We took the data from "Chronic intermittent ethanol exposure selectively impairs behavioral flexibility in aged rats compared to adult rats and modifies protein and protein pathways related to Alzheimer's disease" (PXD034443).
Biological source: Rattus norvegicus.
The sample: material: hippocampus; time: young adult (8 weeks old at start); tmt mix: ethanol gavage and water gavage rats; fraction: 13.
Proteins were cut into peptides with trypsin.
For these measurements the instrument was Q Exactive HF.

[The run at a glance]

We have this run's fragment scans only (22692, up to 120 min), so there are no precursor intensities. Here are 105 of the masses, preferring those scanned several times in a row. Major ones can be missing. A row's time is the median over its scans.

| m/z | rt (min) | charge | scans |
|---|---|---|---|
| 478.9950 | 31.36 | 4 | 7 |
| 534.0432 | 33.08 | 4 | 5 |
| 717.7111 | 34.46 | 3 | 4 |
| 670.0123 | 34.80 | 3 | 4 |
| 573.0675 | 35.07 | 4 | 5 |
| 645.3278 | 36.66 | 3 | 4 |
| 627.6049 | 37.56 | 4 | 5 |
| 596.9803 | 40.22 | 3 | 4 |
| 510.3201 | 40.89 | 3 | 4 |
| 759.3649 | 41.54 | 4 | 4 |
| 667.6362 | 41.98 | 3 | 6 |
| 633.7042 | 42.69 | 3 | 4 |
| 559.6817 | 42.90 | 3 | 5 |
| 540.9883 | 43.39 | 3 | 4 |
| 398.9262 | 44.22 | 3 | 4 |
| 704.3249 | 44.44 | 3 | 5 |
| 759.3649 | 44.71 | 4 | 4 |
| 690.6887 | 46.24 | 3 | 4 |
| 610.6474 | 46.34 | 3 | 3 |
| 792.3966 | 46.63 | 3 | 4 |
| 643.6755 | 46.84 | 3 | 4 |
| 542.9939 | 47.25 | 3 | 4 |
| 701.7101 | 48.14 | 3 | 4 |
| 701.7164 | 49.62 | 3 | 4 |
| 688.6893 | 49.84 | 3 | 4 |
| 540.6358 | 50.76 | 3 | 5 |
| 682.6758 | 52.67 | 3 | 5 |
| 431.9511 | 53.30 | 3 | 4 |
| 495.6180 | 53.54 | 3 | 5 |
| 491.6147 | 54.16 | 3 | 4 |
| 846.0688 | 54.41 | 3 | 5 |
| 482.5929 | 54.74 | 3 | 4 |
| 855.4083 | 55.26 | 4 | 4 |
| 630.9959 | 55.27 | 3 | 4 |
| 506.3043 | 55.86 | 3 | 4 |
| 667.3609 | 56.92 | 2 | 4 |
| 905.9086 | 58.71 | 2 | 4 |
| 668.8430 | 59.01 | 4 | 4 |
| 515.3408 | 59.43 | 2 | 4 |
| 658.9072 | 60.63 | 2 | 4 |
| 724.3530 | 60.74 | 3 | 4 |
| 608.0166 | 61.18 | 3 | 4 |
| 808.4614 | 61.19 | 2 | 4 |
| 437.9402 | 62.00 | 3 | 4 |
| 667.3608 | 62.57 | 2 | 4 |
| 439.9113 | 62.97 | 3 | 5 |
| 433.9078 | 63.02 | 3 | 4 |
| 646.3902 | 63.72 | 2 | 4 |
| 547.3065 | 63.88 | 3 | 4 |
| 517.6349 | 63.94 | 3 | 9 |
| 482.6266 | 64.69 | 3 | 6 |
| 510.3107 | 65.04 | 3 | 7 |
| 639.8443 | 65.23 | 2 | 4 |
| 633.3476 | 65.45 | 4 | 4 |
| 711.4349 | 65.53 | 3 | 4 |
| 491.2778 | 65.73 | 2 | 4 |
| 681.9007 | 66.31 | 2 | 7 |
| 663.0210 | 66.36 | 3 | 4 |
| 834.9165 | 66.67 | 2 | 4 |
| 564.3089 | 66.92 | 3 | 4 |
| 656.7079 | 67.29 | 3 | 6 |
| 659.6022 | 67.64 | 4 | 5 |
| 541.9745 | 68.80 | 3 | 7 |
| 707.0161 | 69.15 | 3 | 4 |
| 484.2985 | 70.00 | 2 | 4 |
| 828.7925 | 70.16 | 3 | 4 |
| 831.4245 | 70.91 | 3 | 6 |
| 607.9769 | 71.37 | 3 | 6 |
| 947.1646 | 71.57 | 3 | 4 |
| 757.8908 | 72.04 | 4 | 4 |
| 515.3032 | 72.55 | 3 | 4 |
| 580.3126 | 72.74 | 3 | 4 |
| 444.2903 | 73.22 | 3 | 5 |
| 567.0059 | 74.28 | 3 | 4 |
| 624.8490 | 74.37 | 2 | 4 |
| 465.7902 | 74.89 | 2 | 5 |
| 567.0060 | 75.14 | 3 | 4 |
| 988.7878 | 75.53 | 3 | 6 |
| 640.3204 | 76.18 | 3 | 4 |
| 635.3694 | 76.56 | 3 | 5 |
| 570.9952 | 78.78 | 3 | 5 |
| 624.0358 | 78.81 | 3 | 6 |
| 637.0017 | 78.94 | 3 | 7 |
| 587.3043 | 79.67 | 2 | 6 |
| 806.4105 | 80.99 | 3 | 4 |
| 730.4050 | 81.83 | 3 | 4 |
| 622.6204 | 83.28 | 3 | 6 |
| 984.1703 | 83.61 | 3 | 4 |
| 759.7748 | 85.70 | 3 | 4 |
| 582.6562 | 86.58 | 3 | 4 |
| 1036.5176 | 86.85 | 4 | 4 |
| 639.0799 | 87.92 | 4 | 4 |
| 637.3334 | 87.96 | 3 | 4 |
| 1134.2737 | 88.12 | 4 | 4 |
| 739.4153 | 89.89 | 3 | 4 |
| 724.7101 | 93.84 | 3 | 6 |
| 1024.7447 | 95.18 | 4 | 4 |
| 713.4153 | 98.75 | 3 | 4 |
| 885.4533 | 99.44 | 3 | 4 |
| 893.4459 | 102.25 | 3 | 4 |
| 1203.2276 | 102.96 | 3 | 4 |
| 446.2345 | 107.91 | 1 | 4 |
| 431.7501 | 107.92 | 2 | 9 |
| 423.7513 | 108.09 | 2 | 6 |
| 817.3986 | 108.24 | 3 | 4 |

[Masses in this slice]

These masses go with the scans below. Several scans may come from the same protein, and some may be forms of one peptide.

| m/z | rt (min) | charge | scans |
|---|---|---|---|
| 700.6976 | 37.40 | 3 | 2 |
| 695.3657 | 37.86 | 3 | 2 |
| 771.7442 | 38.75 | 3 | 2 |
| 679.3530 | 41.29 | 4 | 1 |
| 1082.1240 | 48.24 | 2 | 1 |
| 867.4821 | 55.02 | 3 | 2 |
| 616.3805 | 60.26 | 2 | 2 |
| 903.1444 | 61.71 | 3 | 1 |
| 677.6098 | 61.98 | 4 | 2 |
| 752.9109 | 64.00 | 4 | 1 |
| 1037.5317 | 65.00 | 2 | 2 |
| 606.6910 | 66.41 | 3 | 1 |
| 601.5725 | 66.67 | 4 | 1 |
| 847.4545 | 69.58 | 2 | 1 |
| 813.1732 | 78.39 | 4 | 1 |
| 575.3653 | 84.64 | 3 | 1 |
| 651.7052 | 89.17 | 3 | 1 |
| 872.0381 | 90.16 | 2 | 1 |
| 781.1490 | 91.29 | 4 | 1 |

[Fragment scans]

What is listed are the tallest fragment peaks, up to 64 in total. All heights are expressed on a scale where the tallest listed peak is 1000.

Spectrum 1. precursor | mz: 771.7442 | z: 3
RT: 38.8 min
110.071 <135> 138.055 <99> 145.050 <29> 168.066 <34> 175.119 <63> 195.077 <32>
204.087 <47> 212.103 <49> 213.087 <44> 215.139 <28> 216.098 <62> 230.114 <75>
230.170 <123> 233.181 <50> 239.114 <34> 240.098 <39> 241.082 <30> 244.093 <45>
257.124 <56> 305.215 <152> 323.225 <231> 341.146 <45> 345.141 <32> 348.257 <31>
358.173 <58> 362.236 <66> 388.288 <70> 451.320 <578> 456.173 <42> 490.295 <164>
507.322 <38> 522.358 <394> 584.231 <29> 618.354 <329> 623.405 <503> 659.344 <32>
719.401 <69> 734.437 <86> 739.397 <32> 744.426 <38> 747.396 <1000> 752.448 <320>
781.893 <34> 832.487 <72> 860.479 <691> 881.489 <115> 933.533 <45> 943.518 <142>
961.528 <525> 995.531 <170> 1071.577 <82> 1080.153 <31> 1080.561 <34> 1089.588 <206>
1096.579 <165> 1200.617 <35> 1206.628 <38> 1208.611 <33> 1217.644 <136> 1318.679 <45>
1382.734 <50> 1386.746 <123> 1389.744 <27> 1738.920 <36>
Suggested sequence: (tmtpro)-GQQELTQQTNEETAK(tmtpro) [high]
Marked peaks: {"y(1)": 451.320, "y(2)": 522.358, "y(3)": 623.405, "y(4)": 752.448, "y(5)": 881.489, "y(6)": 995.531, "y(7)": 1096.579, "b(1)": 362.236, "b(2)": 490.295, "b(3)": 618.354, "b(4)": 747.396, "b(5)": 860.479, "b(6)": 961.528, "b(7)": 1089.588, "b(8)": 1217.644, "y(4)-H2O": 734.437, "y(8)-H2O": 1206.628, "b(6)-H2O": 943.518, "b(7)-H2O": 1071.577, "b(8)-NH3": 1200.617, "a(4)": 719.401, "a(5)": 832.487, "a(6)": 933.533, "int. TQ-H2O": 212.103, "int. LT": 215.139, "int. TN": 216.098, "int. TQ": 230.114, "int. NE": 244.093, "int. QQ": 257.124, "int. TNE": 345.141, "int. TQQ": 358.173, "intact tag": 305.215}

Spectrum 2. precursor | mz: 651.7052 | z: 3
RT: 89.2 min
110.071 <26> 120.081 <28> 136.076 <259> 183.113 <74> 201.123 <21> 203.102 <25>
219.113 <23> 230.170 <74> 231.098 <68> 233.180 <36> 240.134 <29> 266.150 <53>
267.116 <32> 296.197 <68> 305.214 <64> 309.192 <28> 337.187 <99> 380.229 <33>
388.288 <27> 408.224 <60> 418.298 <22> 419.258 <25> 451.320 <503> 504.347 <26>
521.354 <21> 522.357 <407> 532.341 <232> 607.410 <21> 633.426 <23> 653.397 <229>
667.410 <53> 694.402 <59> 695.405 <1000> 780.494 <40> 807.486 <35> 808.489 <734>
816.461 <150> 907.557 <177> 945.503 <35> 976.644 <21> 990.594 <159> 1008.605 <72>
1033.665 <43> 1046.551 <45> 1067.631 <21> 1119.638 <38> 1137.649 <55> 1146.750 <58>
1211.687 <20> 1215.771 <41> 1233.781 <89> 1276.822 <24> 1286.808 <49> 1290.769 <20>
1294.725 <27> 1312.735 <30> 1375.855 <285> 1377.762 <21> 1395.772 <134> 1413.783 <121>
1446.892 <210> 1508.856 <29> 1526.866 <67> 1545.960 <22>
Suggested sequence: (tmtpro)-GGLYIVTEYMAK(tmtpro) [high]
Marked peaks: {"y(1)": 451.320, "y(2)": 522.357, "y(3)": 653.397, "y(4)": 816.461, "y(5)": 945.503, "y(6)": 1046.551, "b(2)": 419.258, "b(3)": 532.341, "b(4)": 695.405, "b(5)": 808.489, "b(6)": 907.557, "b(7)": 1008.605, "b(8)": 1137.649, "b(7)-H2O": 990.594, "b(8)-H2O": 1119.638, "a(3)": 504.347, "a(4)": 667.410, "a(5)": 780.494, "int. VT-H2O": 183.113, "int. VT": 201.123, "int. TE-CO": 203.102, "int. TE": 231.098, "imm Y": 136.076, "intact tag": 305.214}

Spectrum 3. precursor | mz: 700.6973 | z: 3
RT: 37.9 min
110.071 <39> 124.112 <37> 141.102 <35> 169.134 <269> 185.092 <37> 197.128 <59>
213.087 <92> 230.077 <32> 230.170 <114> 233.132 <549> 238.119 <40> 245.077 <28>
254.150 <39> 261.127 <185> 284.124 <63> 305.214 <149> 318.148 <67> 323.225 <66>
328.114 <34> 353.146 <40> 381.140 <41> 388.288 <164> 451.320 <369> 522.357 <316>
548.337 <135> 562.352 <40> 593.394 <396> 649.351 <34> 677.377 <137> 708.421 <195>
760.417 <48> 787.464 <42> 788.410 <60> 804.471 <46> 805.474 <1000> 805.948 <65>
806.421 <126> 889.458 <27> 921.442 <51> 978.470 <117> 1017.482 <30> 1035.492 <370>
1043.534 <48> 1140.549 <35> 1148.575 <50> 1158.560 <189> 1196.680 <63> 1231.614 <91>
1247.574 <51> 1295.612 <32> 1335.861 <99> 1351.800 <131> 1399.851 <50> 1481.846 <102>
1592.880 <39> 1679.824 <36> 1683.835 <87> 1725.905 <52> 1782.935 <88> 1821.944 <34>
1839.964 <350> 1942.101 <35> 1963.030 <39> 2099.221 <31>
Suggested sequence: M(ox)LGGDEEK(tmtpro)DPDAAK(tmtpro) [high]
Marked peaks: {"y(1)": 451.320, "y(2)": 522.357, "y(3)": 593.394, "y(4)": 708.421, "y(5)": 805.474, "y(8)": 1481.846, "y(9)++": 805.948, "y(10)": 1725.905, "y(11)": 1782.935, "y(12)": 1839.964, "b(2)": 261.127, "b(3)": 318.148, "b(9)": 1295.612, "y(5)-H2O": 787.464, "y(9)-H2O": 1592.880, "y(12)-H2O": 1821.944, "b(2)-CH4SO": 197.128, "b(3)-CH4SO": 254.150, "b(9)-CH4SO": 1231.614, "a(2)": 233.132, "int. DP-CO": 185.092, "int. DP": 213.087, "int. GGD": 230.077, "int. DE": 245.077, "int. PDA": 284.124, "int. DPD": 328.114, "int. K(tmtpro)D": 548.337, "int. EK(tmtpro)": 562.352, "int. EK(tmtpro)D": 677.377, "int. K(tmtpro)DPD": 760.417, "int. DEEK(tmtpro)": 806.421, "intact tag": 305.214}

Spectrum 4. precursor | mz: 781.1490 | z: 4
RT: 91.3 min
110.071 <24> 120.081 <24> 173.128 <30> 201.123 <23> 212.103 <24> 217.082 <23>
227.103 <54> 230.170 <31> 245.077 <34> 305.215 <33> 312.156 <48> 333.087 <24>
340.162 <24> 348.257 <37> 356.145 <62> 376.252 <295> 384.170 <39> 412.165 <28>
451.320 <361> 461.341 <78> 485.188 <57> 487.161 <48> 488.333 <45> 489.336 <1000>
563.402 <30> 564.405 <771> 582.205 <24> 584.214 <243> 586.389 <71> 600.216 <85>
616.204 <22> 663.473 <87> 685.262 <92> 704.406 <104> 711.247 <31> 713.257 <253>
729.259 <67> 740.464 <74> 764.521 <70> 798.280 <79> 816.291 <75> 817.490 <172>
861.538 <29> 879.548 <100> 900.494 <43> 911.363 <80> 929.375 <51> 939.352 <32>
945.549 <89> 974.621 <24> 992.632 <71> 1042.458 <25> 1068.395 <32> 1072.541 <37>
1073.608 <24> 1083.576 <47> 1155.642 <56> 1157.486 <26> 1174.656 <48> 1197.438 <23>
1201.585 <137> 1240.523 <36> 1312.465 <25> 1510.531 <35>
Suggested sequence: (tmtpro)-AIPPGC(cam)GDEPEEEDESILDTVIK(tmtpro) [high]
Marked peaks: {"y(1)": 451.320, "y(2)": 564.405, "y(3)": 663.473, "y(4)": 764.521, "y(5)": 879.548, "y(6)": 992.632, "b(1)": 376.252, "b(2)": 489.336, "b(3)": 586.389, "b(5)": 740.464, "b(6)": 900.494, "b(8)": 1072.541, "b(9)": 1201.585, "y(5)-H2O": 861.538, "y(6)-H2O": 974.621, "a(1)": 348.257, "a(2)": 461.341, "int. SI-CO": 173.128, "int. SI": 201.123, "int. ES": 217.082, "int. EP": 227.103, "int. DE": 245.077, "int. C(cam)GD": 333.087, "int. EPE": 356.145, "int. PPGC(cam)": 412.165, "int. EPEE": 485.188, "int. PGC(cam)GD": 487.161, "int. PPGC(cam)GD": 584.214, "int. PEEED": 600.216, "int. PGC(cam)GDE": 616.204, "int. PEEEDE": 729.259, "intact tag": 305.215}

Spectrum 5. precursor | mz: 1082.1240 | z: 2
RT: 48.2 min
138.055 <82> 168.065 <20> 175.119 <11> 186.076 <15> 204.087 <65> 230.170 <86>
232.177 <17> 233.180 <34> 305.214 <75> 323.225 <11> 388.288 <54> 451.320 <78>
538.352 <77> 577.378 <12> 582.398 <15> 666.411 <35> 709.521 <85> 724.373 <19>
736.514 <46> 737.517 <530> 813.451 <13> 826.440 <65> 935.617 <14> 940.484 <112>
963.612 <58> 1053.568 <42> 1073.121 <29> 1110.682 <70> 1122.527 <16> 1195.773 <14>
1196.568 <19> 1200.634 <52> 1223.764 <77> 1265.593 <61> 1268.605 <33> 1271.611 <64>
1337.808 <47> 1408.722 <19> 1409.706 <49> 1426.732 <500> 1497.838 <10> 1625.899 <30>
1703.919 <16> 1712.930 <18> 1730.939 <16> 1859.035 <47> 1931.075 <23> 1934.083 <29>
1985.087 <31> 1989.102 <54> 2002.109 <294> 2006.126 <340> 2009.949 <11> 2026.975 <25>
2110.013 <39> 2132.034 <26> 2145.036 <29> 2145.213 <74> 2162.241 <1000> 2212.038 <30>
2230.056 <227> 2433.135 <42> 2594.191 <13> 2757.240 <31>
Suggested sequence: (tmtpro)-K(tmtpro)PEFINC(cam)QSK(tmtpro) [high]
Marked peaks: {"y(1)": 451.320, "y(2)": 538.352, "y(3)": 666.411, "y(4)": 826.440, "y(5)": 940.484, "y(6)": 1053.568, "y(7)": 1200.634, "y(9)": 1426.732, "b(1)": 737.517, "b(3)": 963.612, "b(4)": 1110.682, "b(5)": 1223.764, "b(6)": 1337.808, "b(7)": 1497.838, "b(8)": 1625.899, "b(8)++": 813.451, "b(9)": 1712.930, "y(9)-H2O": 1408.722, "y(9)-NH3": 1409.706, "a(1)": 709.521, "a(3)": 935.617, "a(5)": 1195.773, "parent-H2O++": 1073.121, "intact tag": 305.214}

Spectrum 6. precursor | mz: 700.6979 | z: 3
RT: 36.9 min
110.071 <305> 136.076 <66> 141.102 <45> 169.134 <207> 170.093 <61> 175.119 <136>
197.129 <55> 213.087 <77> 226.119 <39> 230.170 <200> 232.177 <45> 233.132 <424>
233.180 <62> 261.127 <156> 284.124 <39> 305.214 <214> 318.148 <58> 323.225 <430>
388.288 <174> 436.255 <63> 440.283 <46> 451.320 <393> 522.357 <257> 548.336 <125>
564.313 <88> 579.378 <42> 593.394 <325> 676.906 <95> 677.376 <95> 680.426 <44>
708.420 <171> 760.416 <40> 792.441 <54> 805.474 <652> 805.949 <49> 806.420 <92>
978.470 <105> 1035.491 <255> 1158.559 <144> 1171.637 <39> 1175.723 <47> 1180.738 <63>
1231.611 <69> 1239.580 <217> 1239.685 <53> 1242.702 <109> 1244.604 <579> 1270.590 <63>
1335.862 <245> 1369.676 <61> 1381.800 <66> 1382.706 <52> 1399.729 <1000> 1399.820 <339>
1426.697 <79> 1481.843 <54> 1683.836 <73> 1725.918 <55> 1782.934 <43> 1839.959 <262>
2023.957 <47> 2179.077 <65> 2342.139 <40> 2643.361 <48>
Same precursor as scan 3. The peaks in common include that scan's y(3), y(4), y(5), y(8), y(9)++, y(10), y(11) and y(12).
Suggested sequence: M(ox)LGGDEEK(tmtpro)DPDAAK(tmtpro) [high]
Marked peaks: {"y(1)": 451.320, "y(2)": 522.357, "y(3)": 593.394, "y(4)": 708.420, "y(5)": 805.474, "y(7)++": 676.906, "y(8)": 1481.843, "y(9)++": 805.949, "y(10)": 1725.918, "y(11)": 1782.934, "y(12)": 1839.959, "b(2)": 261.127, "b(3)": 318.148, "b(2)-CH4SO": 197.129, "b(9)-CH4SO": 1231.611, "a(2)": 233.132, "int. PDA": 284.124, "int. EK(tmtpro)D": 677.376, "int. K(tmtpro)DPD": 760.416, "int. DEEK(tmtpro)": 806.420, "intact tag": 305.214}

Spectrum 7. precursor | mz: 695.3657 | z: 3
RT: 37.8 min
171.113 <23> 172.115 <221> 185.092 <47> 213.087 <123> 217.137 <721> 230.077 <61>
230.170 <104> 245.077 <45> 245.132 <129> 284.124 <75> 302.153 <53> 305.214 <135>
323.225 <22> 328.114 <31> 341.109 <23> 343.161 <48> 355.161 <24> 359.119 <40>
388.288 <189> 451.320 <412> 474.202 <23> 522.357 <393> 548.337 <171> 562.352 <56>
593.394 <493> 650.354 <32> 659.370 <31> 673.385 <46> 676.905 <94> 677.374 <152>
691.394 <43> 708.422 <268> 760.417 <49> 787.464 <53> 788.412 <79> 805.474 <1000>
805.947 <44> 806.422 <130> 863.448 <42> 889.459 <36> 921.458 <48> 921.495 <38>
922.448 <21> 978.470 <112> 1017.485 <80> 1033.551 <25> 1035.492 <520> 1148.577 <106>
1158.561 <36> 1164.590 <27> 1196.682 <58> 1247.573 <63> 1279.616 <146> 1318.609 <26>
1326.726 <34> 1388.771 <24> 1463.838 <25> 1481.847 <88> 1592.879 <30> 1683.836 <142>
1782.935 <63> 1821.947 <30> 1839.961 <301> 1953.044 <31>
Against scan 3, the neutral mass is about 15.99 Da lighter. Recurring here: that scan's y(2), y(3), y(4), y(5), y(8), y(9)++, y(11) and y(12). Moved by the same mass: that scan's b(2) to 245.132, b(3) to 302.153, b(9) to 1279.616.
Suggested sequence: MLGGDEEK(tmtpro)DPDAAK(tmtpro) [high]
Marked peaks: {"y(1)": 451.320, "y(2)": 522.357, "y(3)": 593.394, "y(4)": 708.422, "y(5)": 805.474, "y(7)++": 676.905, "y(8)": 1481.847, "y(9)++": 805.947, "y(11)": 1782.935, "y(12)": 1839.961, "y(13)": 1953.044, "b(2)": 245.132, "b(3)": 302.153, "b(5)": 474.202, "b(8)": 1164.590, "b(9)": 1279.616, "y(4)-NH3": 691.394, "y(5)-H2O": 787.464, "y(8)-H2O": 1463.838, "y(9)-H2O": 1592.879, "y(12)-H2O": 1821.947, "a(2)": 217.137, "int. LG": 171.113, "int. DP-CO": 185.092, "int. DP": 213.087, "int. GGD": 230.077, "int. DE": 245.077, "int. PDA": 284.124, "int. DPD": 328.114, "int. LGGD": 343.161, "int. PDAA": 355.161, "int. GGDE": 359.119, "int. K(tmtpro)D": 548.337, "int. EK(tmtpro)": 562.352, "int. EK(tmtpro)D-H2O": 659.370, "int. EK(tmtpro)D": 677.374, "int. K(tmtpro)DPD": 760.417, "int. DEEK(tmtpro)": 806.422, "intact tag": 305.214}

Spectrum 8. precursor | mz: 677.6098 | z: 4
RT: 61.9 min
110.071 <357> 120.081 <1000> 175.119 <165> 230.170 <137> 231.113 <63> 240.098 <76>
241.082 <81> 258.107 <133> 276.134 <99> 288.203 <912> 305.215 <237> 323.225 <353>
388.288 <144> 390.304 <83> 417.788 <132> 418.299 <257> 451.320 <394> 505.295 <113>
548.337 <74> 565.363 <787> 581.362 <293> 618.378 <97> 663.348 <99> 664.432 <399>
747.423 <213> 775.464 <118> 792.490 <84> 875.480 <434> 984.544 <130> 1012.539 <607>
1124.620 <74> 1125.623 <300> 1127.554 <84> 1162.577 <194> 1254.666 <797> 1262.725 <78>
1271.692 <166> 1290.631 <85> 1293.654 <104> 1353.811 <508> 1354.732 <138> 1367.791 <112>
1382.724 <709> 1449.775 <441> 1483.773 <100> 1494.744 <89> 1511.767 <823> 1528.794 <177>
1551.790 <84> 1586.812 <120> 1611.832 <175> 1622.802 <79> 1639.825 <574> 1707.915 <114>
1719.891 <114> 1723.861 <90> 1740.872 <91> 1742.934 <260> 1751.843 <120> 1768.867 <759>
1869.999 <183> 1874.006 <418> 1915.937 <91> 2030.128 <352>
Suggested sequence: (tmtpro)-AELEQHLEQEQEFQVNK(tmtpro) [high]
Marked peaks: {"y(1)": 451.320, "y(2)": 565.363, "y(3)": 664.432, "y(4)": 792.490, "b(2)": 505.295, "b(3)": 618.378, "b(4)": 747.423, "b(5)": 875.480, "b(6)": 1012.539, "b(7)": 1125.623, "b(8)": 1254.666, "b(9)": 1382.724, "b(10)": 1511.767, "b(11)": 1639.825, "b(12)": 1768.867, "b(13)": 1915.937, "y(2)-NH3": 548.337, "y(4)-NH3": 775.464, "b(10)-NH3": 1494.744, "b(11)-NH3": 1622.802, "b(12)-NH3": 1751.843, "a(6)": 984.544, "a(9)": 1354.732, "a(10)": 1483.773, "a(11)": 1611.832, "a(12)": 1740.872, "int. EQ-H2O": 240.098, "int. EQ": 258.107, "int. FQ": 276.134, "imm H": 110.071, "imm F": 120.081, "intact tag": 305.215}

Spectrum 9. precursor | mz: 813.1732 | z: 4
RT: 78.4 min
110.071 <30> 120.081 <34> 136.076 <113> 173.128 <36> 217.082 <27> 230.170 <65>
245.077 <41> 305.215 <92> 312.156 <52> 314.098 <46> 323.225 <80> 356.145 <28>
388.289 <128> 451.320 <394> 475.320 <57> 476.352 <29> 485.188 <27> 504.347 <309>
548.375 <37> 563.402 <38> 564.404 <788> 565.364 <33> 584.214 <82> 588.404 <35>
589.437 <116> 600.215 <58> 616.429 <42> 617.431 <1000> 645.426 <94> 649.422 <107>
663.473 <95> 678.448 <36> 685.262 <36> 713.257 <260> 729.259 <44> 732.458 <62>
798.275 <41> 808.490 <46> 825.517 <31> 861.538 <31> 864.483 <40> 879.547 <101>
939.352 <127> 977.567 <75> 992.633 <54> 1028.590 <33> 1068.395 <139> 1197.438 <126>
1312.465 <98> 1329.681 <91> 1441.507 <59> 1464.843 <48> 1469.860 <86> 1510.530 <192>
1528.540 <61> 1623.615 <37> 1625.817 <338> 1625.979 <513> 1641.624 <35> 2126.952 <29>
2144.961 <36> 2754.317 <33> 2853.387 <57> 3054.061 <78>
Relative to scan 4, this peptide measures about 128.10 Da heavier. Recurring here: that scan's y(1), y(2), y(3), y(5) and y(6). Shifted by that mass: scan 4's b(1) to 504.347 (b(2) here), b(2) to 617.431 (b(3) here), b(6) to 1028.590 (b(7) here), b(9) to 1329.681 (b(10) here).
Suggested sequence: K(tmtpro)AIPPGC(cam)GDEPEEEDESILDTVIK(tmtpro) [medium]; or (tmtpro)-KAIPPGC(cam)GDEPEEEDESILDTVIK(tmtpro) [very low]
Marked peaks for the leading candidate: {"y(1)": 451.320, "y(2)": 564.404, "y(3)": 663.473, "y(5)": 879.547, "y(6)": 992.633, "b(2)": 504.347, "b(3)": 617.431, "b(7)": 1028.590, "b(10)": 1329.681, "b(17)": 2144.961, "y(5)-H2O": 861.538, "b(17)-H2O": 2126.952, "a(2)": 476.352, "a(3)": 589.437, "int. ES": 217.082, "int. DE": 245.077, "int. EPE": 356.145, "int. EPEE": 485.188, "int. PPGC(cam)GD": 584.214, "int. PEEED": 600.215, "int. PEEEDE": 729.259, "intact tag": 305.215}

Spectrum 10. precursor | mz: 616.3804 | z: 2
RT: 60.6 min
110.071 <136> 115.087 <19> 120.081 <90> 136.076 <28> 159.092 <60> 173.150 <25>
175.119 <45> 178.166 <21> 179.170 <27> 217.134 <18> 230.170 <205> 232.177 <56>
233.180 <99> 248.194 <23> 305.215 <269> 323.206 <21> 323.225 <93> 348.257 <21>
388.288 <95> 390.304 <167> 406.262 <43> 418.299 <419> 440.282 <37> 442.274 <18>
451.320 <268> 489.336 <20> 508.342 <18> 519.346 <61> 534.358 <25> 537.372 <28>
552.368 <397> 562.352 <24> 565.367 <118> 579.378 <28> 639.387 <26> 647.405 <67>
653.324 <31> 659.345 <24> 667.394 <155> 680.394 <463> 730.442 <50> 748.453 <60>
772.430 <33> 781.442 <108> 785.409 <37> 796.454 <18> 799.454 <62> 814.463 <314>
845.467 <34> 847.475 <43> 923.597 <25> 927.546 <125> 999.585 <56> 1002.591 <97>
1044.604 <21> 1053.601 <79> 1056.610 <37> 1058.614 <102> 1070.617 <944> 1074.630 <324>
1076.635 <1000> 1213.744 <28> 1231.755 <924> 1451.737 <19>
Suggested sequence: no reliable match

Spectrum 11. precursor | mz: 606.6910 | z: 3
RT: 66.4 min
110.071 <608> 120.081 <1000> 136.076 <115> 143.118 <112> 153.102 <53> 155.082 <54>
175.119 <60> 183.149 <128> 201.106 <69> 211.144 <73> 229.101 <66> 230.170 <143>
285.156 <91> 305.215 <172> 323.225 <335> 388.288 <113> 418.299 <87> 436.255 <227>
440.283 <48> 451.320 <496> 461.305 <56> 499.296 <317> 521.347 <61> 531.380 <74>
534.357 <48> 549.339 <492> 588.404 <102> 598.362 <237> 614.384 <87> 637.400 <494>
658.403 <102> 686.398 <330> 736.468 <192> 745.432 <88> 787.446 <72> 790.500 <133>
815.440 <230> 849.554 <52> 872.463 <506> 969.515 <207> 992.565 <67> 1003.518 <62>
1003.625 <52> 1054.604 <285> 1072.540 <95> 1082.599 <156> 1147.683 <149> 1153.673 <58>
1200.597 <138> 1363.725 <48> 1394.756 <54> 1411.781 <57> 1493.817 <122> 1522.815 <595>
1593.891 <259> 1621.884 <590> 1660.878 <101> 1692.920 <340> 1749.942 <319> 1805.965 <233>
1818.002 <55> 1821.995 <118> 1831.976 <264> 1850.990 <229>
Suggested sequence: (tmtpro)-MIHEGPLVWK(tmtpro) [high]
Marked peaks: {"y(1)": 451.320, "y(2)": 637.400, "y(3)": 736.468, "y(4)": 849.554, "y(6)": 1003.625, "b(1)": 436.255, "b(2)": 549.339, "b(3)": 686.398, "b(4)": 815.440, "b(5)": 872.463, "b(6)": 969.515, "b(7)": 1082.599, "a(2)": 521.347, "a(3)": 658.403, "a(4)": 787.446, "a(7)": 1054.604, "imm H": 110.071, "intact tag": 305.215}

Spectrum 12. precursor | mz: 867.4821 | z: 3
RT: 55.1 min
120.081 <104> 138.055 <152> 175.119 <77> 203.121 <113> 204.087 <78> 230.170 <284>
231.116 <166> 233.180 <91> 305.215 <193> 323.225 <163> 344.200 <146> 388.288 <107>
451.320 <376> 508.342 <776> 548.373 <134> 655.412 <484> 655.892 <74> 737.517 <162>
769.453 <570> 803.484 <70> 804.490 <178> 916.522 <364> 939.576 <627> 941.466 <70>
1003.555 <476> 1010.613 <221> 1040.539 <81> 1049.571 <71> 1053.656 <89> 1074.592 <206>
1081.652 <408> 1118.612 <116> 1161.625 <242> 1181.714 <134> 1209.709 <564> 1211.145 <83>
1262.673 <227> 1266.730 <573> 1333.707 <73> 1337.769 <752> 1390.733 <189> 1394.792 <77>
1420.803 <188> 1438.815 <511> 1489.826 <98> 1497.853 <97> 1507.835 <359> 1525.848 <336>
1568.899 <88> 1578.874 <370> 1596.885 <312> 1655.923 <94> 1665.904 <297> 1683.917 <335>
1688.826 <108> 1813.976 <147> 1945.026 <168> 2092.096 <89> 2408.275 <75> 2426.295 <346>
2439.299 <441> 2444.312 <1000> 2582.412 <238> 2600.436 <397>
Suggested sequence: (tmtpro)-K(tmtpro)SDAAQGATSASFNFGK(tmtpro) selected as M+1 [high]
Marked peaks: {"y(1)": 451.320, "y(2)": 508.342, "y(3)": 655.412, "y(4)": 769.453, "y(5)": 916.522, "y(6)": 1003.555, "y(7)": 1074.592, "y(8)": 1161.625, "y(9)": 1262.673, "y(10)": 1333.707, "y(11)": 1390.733, "b(1)": 737.517, "b(3)": 939.576, "b(4)": 1010.613, "b(5)": 1081.652, "b(6)": 1209.709, "b(7)": 1266.730, "b(8)": 1337.769, "b(9)": 1438.815, "b(10)": 1525.848, "b(11)": 1596.885, "b(12)": 1683.917, "b(14)": 1945.026, "b(15)": 2092.096, "b(9)-H2O": 1420.803, "b(10)-H2O": 1507.835, "b(11)-H2O": 1578.874, "b(12)-H2O": 1665.904, "a(5)": 1053.656, "a(6)": 1181.714, "a(10)": 1497.853, "a(11)": 1568.899, "a(12)": 1655.923, "imm F": 120.081, "intact tag": 305.215}

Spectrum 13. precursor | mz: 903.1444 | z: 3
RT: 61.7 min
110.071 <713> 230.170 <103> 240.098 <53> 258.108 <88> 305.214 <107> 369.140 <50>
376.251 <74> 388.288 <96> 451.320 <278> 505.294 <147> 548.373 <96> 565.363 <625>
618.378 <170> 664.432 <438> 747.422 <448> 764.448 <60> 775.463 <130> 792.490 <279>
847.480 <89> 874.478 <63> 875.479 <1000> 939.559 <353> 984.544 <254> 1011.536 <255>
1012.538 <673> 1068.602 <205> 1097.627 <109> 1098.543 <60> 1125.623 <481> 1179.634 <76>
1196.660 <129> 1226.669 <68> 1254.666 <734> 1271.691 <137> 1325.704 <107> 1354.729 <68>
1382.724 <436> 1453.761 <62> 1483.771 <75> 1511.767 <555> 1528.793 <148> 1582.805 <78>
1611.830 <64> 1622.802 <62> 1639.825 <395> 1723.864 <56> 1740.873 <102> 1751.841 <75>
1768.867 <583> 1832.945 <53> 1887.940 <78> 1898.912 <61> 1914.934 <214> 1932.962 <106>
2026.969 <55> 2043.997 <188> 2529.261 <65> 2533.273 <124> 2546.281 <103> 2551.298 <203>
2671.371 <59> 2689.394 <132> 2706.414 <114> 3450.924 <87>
Same neutral mass as scan 8, in a different charge state and at about the same time. The peaks in common include scan 8's b(9), b(10), b(11), b(12), y(1), y(2), y(3) and y(4).
Suggested sequence: (tmtpro)-AELEQHLEQEQEFQVNK(tmtpro) [high]
Marked peaks: {"y(1)": 451.320, "y(2)": 565.363, "y(3)": 664.432, "y(4)": 792.490, "y(5)": 939.559, "y(6)": 1068.602, "y(7)": 1196.660, "y(8)": 1325.704, "y(9)": 1453.761, "y(10)": 1582.805, "y(12)": 1832.945, "b(1)": 376.251, "b(2)": 505.294, "b(3)": 618.378, "b(4)": 747.422, "b(5)": 875.479, "b(6)": 1012.538, "b(7)": 1125.623, "b(8)": 1254.666, "b(9)": 1382.724, "b(10)": 1511.767, "b(11)": 1639.825, "b(12)": 1768.867, "b(14)": 2043.997, "y(4)-NH3": 775.463, "y(7)-NH3": 1179.634, "b(11)-NH3": 1622.802, "b(12)-NH3": 1751.841, "b(13)-NH3": 1898.912, "b(14)-NH3": 2026.969, "a(5)": 847.480, "a(6)": 984.544, "a(7)": 1097.627, "a(8)": 1226.669, "a(9)": 1354.729, "a(10)": 1483.771, "a(11)": 1611.830, "a(12)": 1740.873, "int. EQ-H2O": 240.098, "int. EQ": 258.108, "imm H": 110.071, "intact tag": 305.214}

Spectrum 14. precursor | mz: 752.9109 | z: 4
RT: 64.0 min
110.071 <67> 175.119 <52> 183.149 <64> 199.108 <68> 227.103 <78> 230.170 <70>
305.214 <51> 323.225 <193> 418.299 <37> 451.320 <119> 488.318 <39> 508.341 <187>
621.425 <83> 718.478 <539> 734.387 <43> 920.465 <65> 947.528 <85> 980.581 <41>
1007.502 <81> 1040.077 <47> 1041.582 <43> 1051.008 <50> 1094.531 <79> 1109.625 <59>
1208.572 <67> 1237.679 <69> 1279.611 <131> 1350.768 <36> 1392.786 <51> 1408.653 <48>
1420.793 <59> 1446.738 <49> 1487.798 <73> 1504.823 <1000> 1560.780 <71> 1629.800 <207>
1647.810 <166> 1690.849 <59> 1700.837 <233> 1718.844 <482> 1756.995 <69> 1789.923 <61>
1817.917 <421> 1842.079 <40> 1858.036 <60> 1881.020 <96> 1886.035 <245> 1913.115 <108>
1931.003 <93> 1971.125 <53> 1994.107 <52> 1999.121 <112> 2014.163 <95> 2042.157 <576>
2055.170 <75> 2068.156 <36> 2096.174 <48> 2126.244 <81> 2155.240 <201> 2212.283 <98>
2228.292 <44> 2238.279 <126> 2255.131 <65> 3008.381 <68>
Suggested sequence: (tmtpro)-LQYTHPLC(cam)EGGSAVLTC(cam)VPLGK(tmtpro) [high]
Marked peaks: {"y(1)": 451.320, "y(2)": 508.341, "y(3)": 621.425, "y(4)": 718.478, "b(1)": 418.299, "b(5)": 947.528, "b(9)": 1446.738, "b(11)": 1560.780, "b(12)": 1647.810, "b(13)": 1718.844, "b(14)": 1817.917, "b(15)": 1931.003, "b(12)-H2O": 1629.800, "b(13)-H2O": 1700.837, "a(13)": 1690.849, "a(14)": 1789.923, "parent++": 1504.823, "imm H": 110.071, "intact tag": 305.214}

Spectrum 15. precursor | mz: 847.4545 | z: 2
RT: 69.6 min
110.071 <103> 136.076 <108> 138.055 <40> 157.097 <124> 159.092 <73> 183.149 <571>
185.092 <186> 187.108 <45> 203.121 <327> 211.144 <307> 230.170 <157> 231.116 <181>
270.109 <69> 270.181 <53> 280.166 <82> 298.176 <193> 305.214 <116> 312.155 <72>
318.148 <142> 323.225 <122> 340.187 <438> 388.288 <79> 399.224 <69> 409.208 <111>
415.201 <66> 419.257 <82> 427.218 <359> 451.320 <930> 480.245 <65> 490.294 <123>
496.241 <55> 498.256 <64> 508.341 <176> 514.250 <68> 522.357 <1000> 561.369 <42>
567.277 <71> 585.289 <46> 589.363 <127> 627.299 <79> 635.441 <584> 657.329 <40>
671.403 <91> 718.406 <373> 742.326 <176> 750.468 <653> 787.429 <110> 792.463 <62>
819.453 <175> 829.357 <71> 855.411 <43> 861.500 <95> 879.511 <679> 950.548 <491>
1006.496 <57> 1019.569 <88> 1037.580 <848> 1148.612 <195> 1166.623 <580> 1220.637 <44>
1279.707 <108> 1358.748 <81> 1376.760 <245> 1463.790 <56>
Suggested sequence: MVSPIESAEDLAK(tmtpro) [high]
Marked peaks: {"y(1)": 451.320, "y(2)": 522.357, "y(3)": 635.441, "y(4)": 750.468, "y(5)": 879.511, "y(6)": 950.548, "y(7)": 1037.580, "y(8)": 1166.623, "y(9)": 1279.707, "y(10)": 1376.760, "y(11)": 1463.790, "b(2)": 231.116, "b(3)": 318.148, "b(4)": 415.201, "b(6)": 657.329, "y(5)-H2O": 861.500, "y(7)-H2O": 1019.569, "y(8)-H2O": 1148.612, "y(10)-H2O": 1358.748, "a(2)": 203.121, "int. SP-CO": 157.097, "int. PI-CO": 183.149, "int. SP": 185.092, "int. VS": 187.108, "int. PI": 211.144, "int. SPI-H2O": 280.166, "int. SPI": 298.176, "int. PIE": 340.187, "int. SPIE": 427.218, "int. PIESA": 498.256, "int. PIESAE": 627.299, "intact tag": 305.214}

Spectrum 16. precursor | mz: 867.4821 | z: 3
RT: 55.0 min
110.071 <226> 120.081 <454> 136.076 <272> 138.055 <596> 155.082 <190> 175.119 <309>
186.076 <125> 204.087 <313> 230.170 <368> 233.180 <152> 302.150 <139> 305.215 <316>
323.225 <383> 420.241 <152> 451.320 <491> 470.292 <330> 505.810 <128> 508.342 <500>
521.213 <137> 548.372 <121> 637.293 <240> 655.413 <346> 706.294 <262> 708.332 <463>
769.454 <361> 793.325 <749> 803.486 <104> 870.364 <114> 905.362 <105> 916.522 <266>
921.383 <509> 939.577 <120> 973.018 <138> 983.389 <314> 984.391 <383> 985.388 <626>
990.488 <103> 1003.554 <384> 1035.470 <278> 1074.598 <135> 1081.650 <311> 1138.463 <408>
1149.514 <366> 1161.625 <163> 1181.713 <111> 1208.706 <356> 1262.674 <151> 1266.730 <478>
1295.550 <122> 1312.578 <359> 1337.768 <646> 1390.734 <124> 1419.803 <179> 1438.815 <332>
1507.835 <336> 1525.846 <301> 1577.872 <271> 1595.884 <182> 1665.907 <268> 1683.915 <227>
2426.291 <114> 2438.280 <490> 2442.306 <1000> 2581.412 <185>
Suggested sequence: (tmtpro)-K(tmtpro)SDAAQGATSASFNFGK(tmtpro) selected as M+1 [high]
Marked peaks: {"y(1)": 451.320, "y(2)": 508.342, "y(3)": 655.413, "y(4)": 769.454, "y(5)": 916.522, "y(6)": 1003.554, "y(7)": 1074.598, "y(8)": 1161.625, "y(9)": 1262.674, "y(11)": 1390.734, "b(3)": 939.577, "b(3)++": 470.292, "b(4)++": 505.810, "b(5)": 1081.650, "b(7)": 1266.730, "b(8)": 1337.768, "b(9)": 1438.815, "b(10)": 1525.846, "b(12)": 1683.915, "b(14)++": 973.018, "b(10)-H2O": 1507.835, "b(12)-H2O": 1665.907, "imm F": 120.081, "intact tag": 305.215}

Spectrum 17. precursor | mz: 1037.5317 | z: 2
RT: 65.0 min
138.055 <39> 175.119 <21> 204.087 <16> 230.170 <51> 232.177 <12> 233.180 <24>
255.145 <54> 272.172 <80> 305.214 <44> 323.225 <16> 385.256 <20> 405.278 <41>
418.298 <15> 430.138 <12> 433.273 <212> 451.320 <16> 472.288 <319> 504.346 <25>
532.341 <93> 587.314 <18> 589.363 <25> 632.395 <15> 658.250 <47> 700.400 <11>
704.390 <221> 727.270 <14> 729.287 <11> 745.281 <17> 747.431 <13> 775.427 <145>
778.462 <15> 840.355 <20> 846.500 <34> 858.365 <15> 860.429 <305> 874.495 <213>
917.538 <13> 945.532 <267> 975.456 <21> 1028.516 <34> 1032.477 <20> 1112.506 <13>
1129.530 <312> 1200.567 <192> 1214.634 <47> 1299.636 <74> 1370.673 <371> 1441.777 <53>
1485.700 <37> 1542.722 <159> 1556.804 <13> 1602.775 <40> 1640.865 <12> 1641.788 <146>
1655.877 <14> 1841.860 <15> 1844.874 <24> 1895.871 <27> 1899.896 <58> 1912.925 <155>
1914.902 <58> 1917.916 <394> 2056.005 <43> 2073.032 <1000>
Suggested sequence: (tmtpro)-QVGDAVAPGDC(cam)LDSIPR [high]
Marked peaks: {"y(1)": 175.119, "y(2)": 272.172, "y(3)": 385.256, "y(4)": 472.288, "y(5)": 587.314, "y(6)": 700.400, "y(7)": 860.429, "y(8)": 975.456, "y(9)": 1032.477, "y(10)": 1129.530, "y(11)": 1200.567, "y(12)": 1299.636, "y(13)": 1370.673, "y(14)": 1485.700, "y(15)": 1542.722, "y(16)": 1641.788, "b(1)": 433.273, "b(2)": 532.341, "b(3)": 589.363, "b(4)": 704.390, "b(5)": 775.427, "b(6)": 874.495, "b(7)": 945.532, "b(10)": 1214.634, "b(13)": 1602.775, "y(2)-NH3": 255.145, "y(10)-NH3": 1112.506, "a(1)": 405.278, "a(2)": 504.346, "a(5)": 747.431, "a(6)": 846.500, "a(7)": 917.538, "parent-H2O++": 1028.516, "int. PGDC(cam)": 430.138, "int. PGDC(cam)LD": 658.250, "intact tag": 305.214}

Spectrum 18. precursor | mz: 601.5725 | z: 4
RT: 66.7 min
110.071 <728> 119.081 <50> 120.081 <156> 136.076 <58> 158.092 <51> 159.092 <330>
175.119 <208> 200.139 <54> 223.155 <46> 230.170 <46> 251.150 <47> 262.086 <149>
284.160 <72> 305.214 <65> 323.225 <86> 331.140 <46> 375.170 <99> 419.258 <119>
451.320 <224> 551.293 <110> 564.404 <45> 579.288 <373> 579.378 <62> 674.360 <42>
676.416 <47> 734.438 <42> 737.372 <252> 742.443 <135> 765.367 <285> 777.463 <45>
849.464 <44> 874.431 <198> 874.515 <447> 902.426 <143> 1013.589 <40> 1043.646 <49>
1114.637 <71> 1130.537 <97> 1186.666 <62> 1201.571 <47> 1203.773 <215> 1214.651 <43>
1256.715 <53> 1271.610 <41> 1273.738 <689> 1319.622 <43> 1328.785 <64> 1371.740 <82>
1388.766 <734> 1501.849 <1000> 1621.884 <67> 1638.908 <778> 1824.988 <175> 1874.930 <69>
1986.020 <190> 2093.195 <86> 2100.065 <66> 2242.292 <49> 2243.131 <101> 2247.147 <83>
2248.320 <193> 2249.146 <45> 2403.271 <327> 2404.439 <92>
Suggested sequence: (tmtpro)-NC(cam)WHLDAATRPTFLQLR [high]
Marked peaks: {"y(1)": 175.119, "y(5)": 676.416, "y(6)": 777.463, "y(7)": 874.515, "y(11)": 1273.738, "y(12)": 1388.766, "y(13)": 1501.849, "y(14)": 1638.908, "y(15)": 1824.988, "b(1)": 419.258, "b(2)": 579.288, "b(3)": 765.367, "b(4)": 902.426, "b(6)": 1130.537, "b(7)": 1201.571, "b(13)": 1874.930, "y(1)-NH3": 158.092, "y(8)-NH3": 1013.589, "y(9)-NH3": 1114.637, "y(11)-NH3": 1256.715, "y(12)-NH3": 1371.740, "y(14)-NH3": 1621.884, "a(2)": 551.293, "a(3)": 737.372, "a(4)": 874.431, "parent": 2403.271, "int. HL-CO": 223.155, "int. HL": 251.150, "imm H": 110.071, "imm F": 120.081, "imm W": 159.092, "intact tag": 305.214}

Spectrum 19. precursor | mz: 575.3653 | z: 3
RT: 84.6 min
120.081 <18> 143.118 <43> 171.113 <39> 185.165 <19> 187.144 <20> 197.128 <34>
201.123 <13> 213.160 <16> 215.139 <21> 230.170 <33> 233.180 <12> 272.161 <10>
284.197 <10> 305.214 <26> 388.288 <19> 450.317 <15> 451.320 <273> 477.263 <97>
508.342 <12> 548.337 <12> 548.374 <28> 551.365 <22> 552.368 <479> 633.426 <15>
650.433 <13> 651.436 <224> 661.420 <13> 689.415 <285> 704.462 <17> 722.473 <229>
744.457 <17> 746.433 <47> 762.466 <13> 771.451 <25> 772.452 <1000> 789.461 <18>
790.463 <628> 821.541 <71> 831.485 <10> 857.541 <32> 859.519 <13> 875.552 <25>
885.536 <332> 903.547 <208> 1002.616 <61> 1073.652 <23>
Suggested sequence: (tmtpro)-GDVLTIVAVTK(tmtpro) [high]
Marked peaks: {"y(1)": 451.320, "y(2)": 552.368, "y(3)": 651.436, "y(4)": 722.473, "y(5)": 821.541, "b(2)": 477.263, "b(4)": 689.415, "b(5)": 790.463, "b(6)": 903.547, "b(7)": 1002.616, "b(8)": 1073.652, "y(3)-H2O": 633.426, "y(4)-H2O": 704.462, "b(5)-H2O": 772.452, "b(6)-H2O": 885.536, "a(3)": 548.337, "a(4)": 661.420, "a(5)": 762.466, "a(6)": 875.552, "int. VA-CO": 143.118, "int. VA": 171.113, "int. VL-CO": 185.165, "int. LT-CO": 187.144, "int. LT-H2O": 197.128, "int. VT": 201.123, "int. VL": 213.160, "int. LT": 215.139, "int. AVT": 272.161, "int. IVA": 284.197, "intact tag": 305.214}

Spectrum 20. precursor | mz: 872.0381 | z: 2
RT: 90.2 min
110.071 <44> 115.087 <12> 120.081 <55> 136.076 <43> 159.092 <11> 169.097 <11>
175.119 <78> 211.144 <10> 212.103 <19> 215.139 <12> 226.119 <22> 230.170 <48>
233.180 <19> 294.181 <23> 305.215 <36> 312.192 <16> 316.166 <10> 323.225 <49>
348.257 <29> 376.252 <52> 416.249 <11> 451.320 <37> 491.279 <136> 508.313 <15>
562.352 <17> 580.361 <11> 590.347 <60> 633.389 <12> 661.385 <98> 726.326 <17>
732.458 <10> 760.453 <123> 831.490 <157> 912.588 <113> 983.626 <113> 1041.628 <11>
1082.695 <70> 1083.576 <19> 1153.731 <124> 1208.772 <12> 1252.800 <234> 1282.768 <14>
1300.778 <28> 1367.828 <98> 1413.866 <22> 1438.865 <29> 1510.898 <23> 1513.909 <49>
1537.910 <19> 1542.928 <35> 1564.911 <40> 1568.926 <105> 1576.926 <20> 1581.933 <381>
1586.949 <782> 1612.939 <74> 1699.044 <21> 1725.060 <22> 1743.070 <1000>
Suggested sequence: (tmtpro)-ADVAVAPLTITLVR [high]
Marked peaks: {"y(1)": 175.119, "y(8)": 912.588, "y(9)": 983.626, "y(10)": 1082.695, "y(11)": 1153.731, "y(12)": 1252.800, "y(13)": 1367.828, "b(1)": 376.252, "b(2)": 491.279, "b(3)": 590.347, "b(4)": 661.385, "b(5)": 760.453, "b(6)": 831.490, "b(8)": 1041.628, "a(1)": 348.257, "a(3)": 562.352, "a(4)": 633.389, "a(5)": 732.458, "parent": 1743.070, "int. PLT-H2O": 294.181, "int. PLT": 312.192, "intact tag": 305.215}

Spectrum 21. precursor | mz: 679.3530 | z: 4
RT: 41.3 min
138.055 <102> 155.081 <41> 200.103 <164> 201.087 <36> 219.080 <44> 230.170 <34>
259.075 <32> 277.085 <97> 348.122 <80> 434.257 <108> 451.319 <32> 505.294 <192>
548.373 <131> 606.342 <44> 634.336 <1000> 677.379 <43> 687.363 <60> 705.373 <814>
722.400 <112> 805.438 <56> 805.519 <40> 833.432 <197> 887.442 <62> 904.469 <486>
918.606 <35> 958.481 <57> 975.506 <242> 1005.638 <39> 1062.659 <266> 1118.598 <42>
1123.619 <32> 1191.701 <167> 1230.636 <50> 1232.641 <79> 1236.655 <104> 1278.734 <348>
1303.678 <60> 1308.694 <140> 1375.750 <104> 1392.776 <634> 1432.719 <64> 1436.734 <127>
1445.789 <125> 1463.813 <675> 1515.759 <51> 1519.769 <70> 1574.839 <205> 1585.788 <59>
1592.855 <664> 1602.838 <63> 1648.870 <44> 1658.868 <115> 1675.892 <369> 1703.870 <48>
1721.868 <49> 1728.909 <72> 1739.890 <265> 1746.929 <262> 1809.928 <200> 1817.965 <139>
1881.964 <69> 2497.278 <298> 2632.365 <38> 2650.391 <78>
Suggested sequence: (tmtpro)-EAEAQAAM(ox)EANSEGSLTRPK(tmtpro) [high]
Marked peaks: {"y(1)": 451.319, "y(2)": 548.373, "y(4)": 805.519, "y(5)": 918.606, "y(6)": 1005.638, "y(7)": 1062.659, "y(8)": 1191.701, "y(9)": 1278.734, "y(10)": 1392.776, "y(11)": 1463.813, "y(12)": 1592.855, "y(13)": 1739.890, "y(15)": 1881.964, "b(1)": 434.257, "b(2)": 505.294, "b(3)": 634.336, "b(4)": 705.373, "b(5)": 833.432, "b(6)": 904.469, "b(7)": 975.506, "y(10)-NH3": 1375.750, "y(12)-H2O": 1574.839, "y(13)-CH4SO": 1675.892, "y(13)-H2O": 1721.868, "y(14)-CH4SO": 1746.929, "y(15)-CH4SO": 1817.965, "b(4)-H2O": 687.363, "b(6)-NH3": 887.442, "b(7)-NH3": 958.481, "a(3)": 606.342, "a(4)": 677.379, "a(5)": 805.438, "int. AQ": 200.103, "int. AE": 201.087, "int. AM(ox)": 219.080, "int. M(ox)E-H2O": 259.075, "int. M(ox)E": 277.085, "int. AM(ox)E": 348.122}

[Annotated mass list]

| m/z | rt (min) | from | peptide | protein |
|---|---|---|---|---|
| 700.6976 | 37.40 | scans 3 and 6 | M(ox)LGGDEEK(tmtpro)DPDAAK(tmtpro) | Cplx1 |
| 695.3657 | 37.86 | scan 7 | MLGGDEEK(tmtpro)DPDAAK(tmtpro) | Cplx1 |
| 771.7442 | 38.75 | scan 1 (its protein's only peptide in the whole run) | (tmtpro)-GQQELTQQTNEETAK(tmtpro) | Cgnl1 (rests on one peptide) |
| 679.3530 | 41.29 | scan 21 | (tmtpro)-EAEAQAAM(ox)EANSEGSLTRPK(tmtpro) | Cplx1 |
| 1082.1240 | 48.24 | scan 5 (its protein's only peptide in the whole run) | (tmtpro)-K(tmtpro)PEFINC(cam)QSK(tmtpro) | Stxbp6 (rests on one peptide) |
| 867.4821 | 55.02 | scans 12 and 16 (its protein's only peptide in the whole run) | (tmtpro)-K(tmtpro)SDAAQGATSASFNFGK(tmtpro) selected as M+1 | Nup50 (rests on one peptide) |
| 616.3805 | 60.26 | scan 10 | unassigned | - |
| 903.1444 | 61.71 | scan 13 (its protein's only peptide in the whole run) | (tmtpro)-AELEQHLEQEQEFQVNK(tmtpro) | Ccdc6 (rests on one peptide) |
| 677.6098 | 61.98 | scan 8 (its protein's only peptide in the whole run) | (tmtpro)-AELEQHLEQEQEFQVNK(tmtpro) | Ccdc6 (rests on one peptide) |
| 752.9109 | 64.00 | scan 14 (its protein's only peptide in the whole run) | (tmtpro)-LQYTHPLC(cam)EGGSAVLTC(cam)VPLGK(tmtpro) | Fbxo7 (rests on one peptide) |
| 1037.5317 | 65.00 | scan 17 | (tmtpro)-QVGDAVAPGDC(cam)LDSIPR | Arhgef12 |
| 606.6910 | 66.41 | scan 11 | (tmtpro)-MIHEGPLVWK(tmtpro) | Arhgef12 |
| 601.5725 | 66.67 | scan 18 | (tmtpro)-NC(cam)WHLDAATRPTFLQLR | Csk |
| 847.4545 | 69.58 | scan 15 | MVSPIESAEDLAK(tmtpro) | Gria1 (or a close relative) |
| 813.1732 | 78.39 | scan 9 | K(tmtpro)AIPPGC(cam)GDEPEEEDESILDTVIK(tmtpro) (site uncertain) | Cplx1 |
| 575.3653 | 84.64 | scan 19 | (tmtpro)-GDVLTIVAVTK(tmtpro) | Csk |
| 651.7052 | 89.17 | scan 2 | (tmtpro)-GGLYIVTEYMAK(tmtpro) | Csk |
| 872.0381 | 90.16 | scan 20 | (tmtpro)-ADVAVAPLTITLVR | Gria1 |
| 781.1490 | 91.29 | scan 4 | (tmtpro)-AIPPGC(cam)GDEPEEEDESILDTVIK(tmtpro) | Cplx1 |

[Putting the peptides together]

- Scans 2, 18 and 19: 3 peptides of Tyrosine-protein kinase CSK (Csk, P32577). These scans cover residues 33-43, 260-271 and 421-437 of its 450 residues.
- Scans 3, 4, 6, 7, 9 and 21: 4 peptides of Complexin-1 (Cplx1, P63041). These scans cover residues 19-32 and 79-122 of its 134 residues.
- Scans 11 and 17: 2 peptides of Rho guanine nucleotide exchange factor 12 (Arhgef12, Q5BMA6). These scans cover residues 689-705 and 1020-1029 of its 1546 residues.
- Scans 15 and 20: 2 peptides of Glutamate receptor 1 (Gria1, P19490). These scans cover residues 486-499 and 643-655 of its 907 residues. 1 of the peptides could also come from a close relative.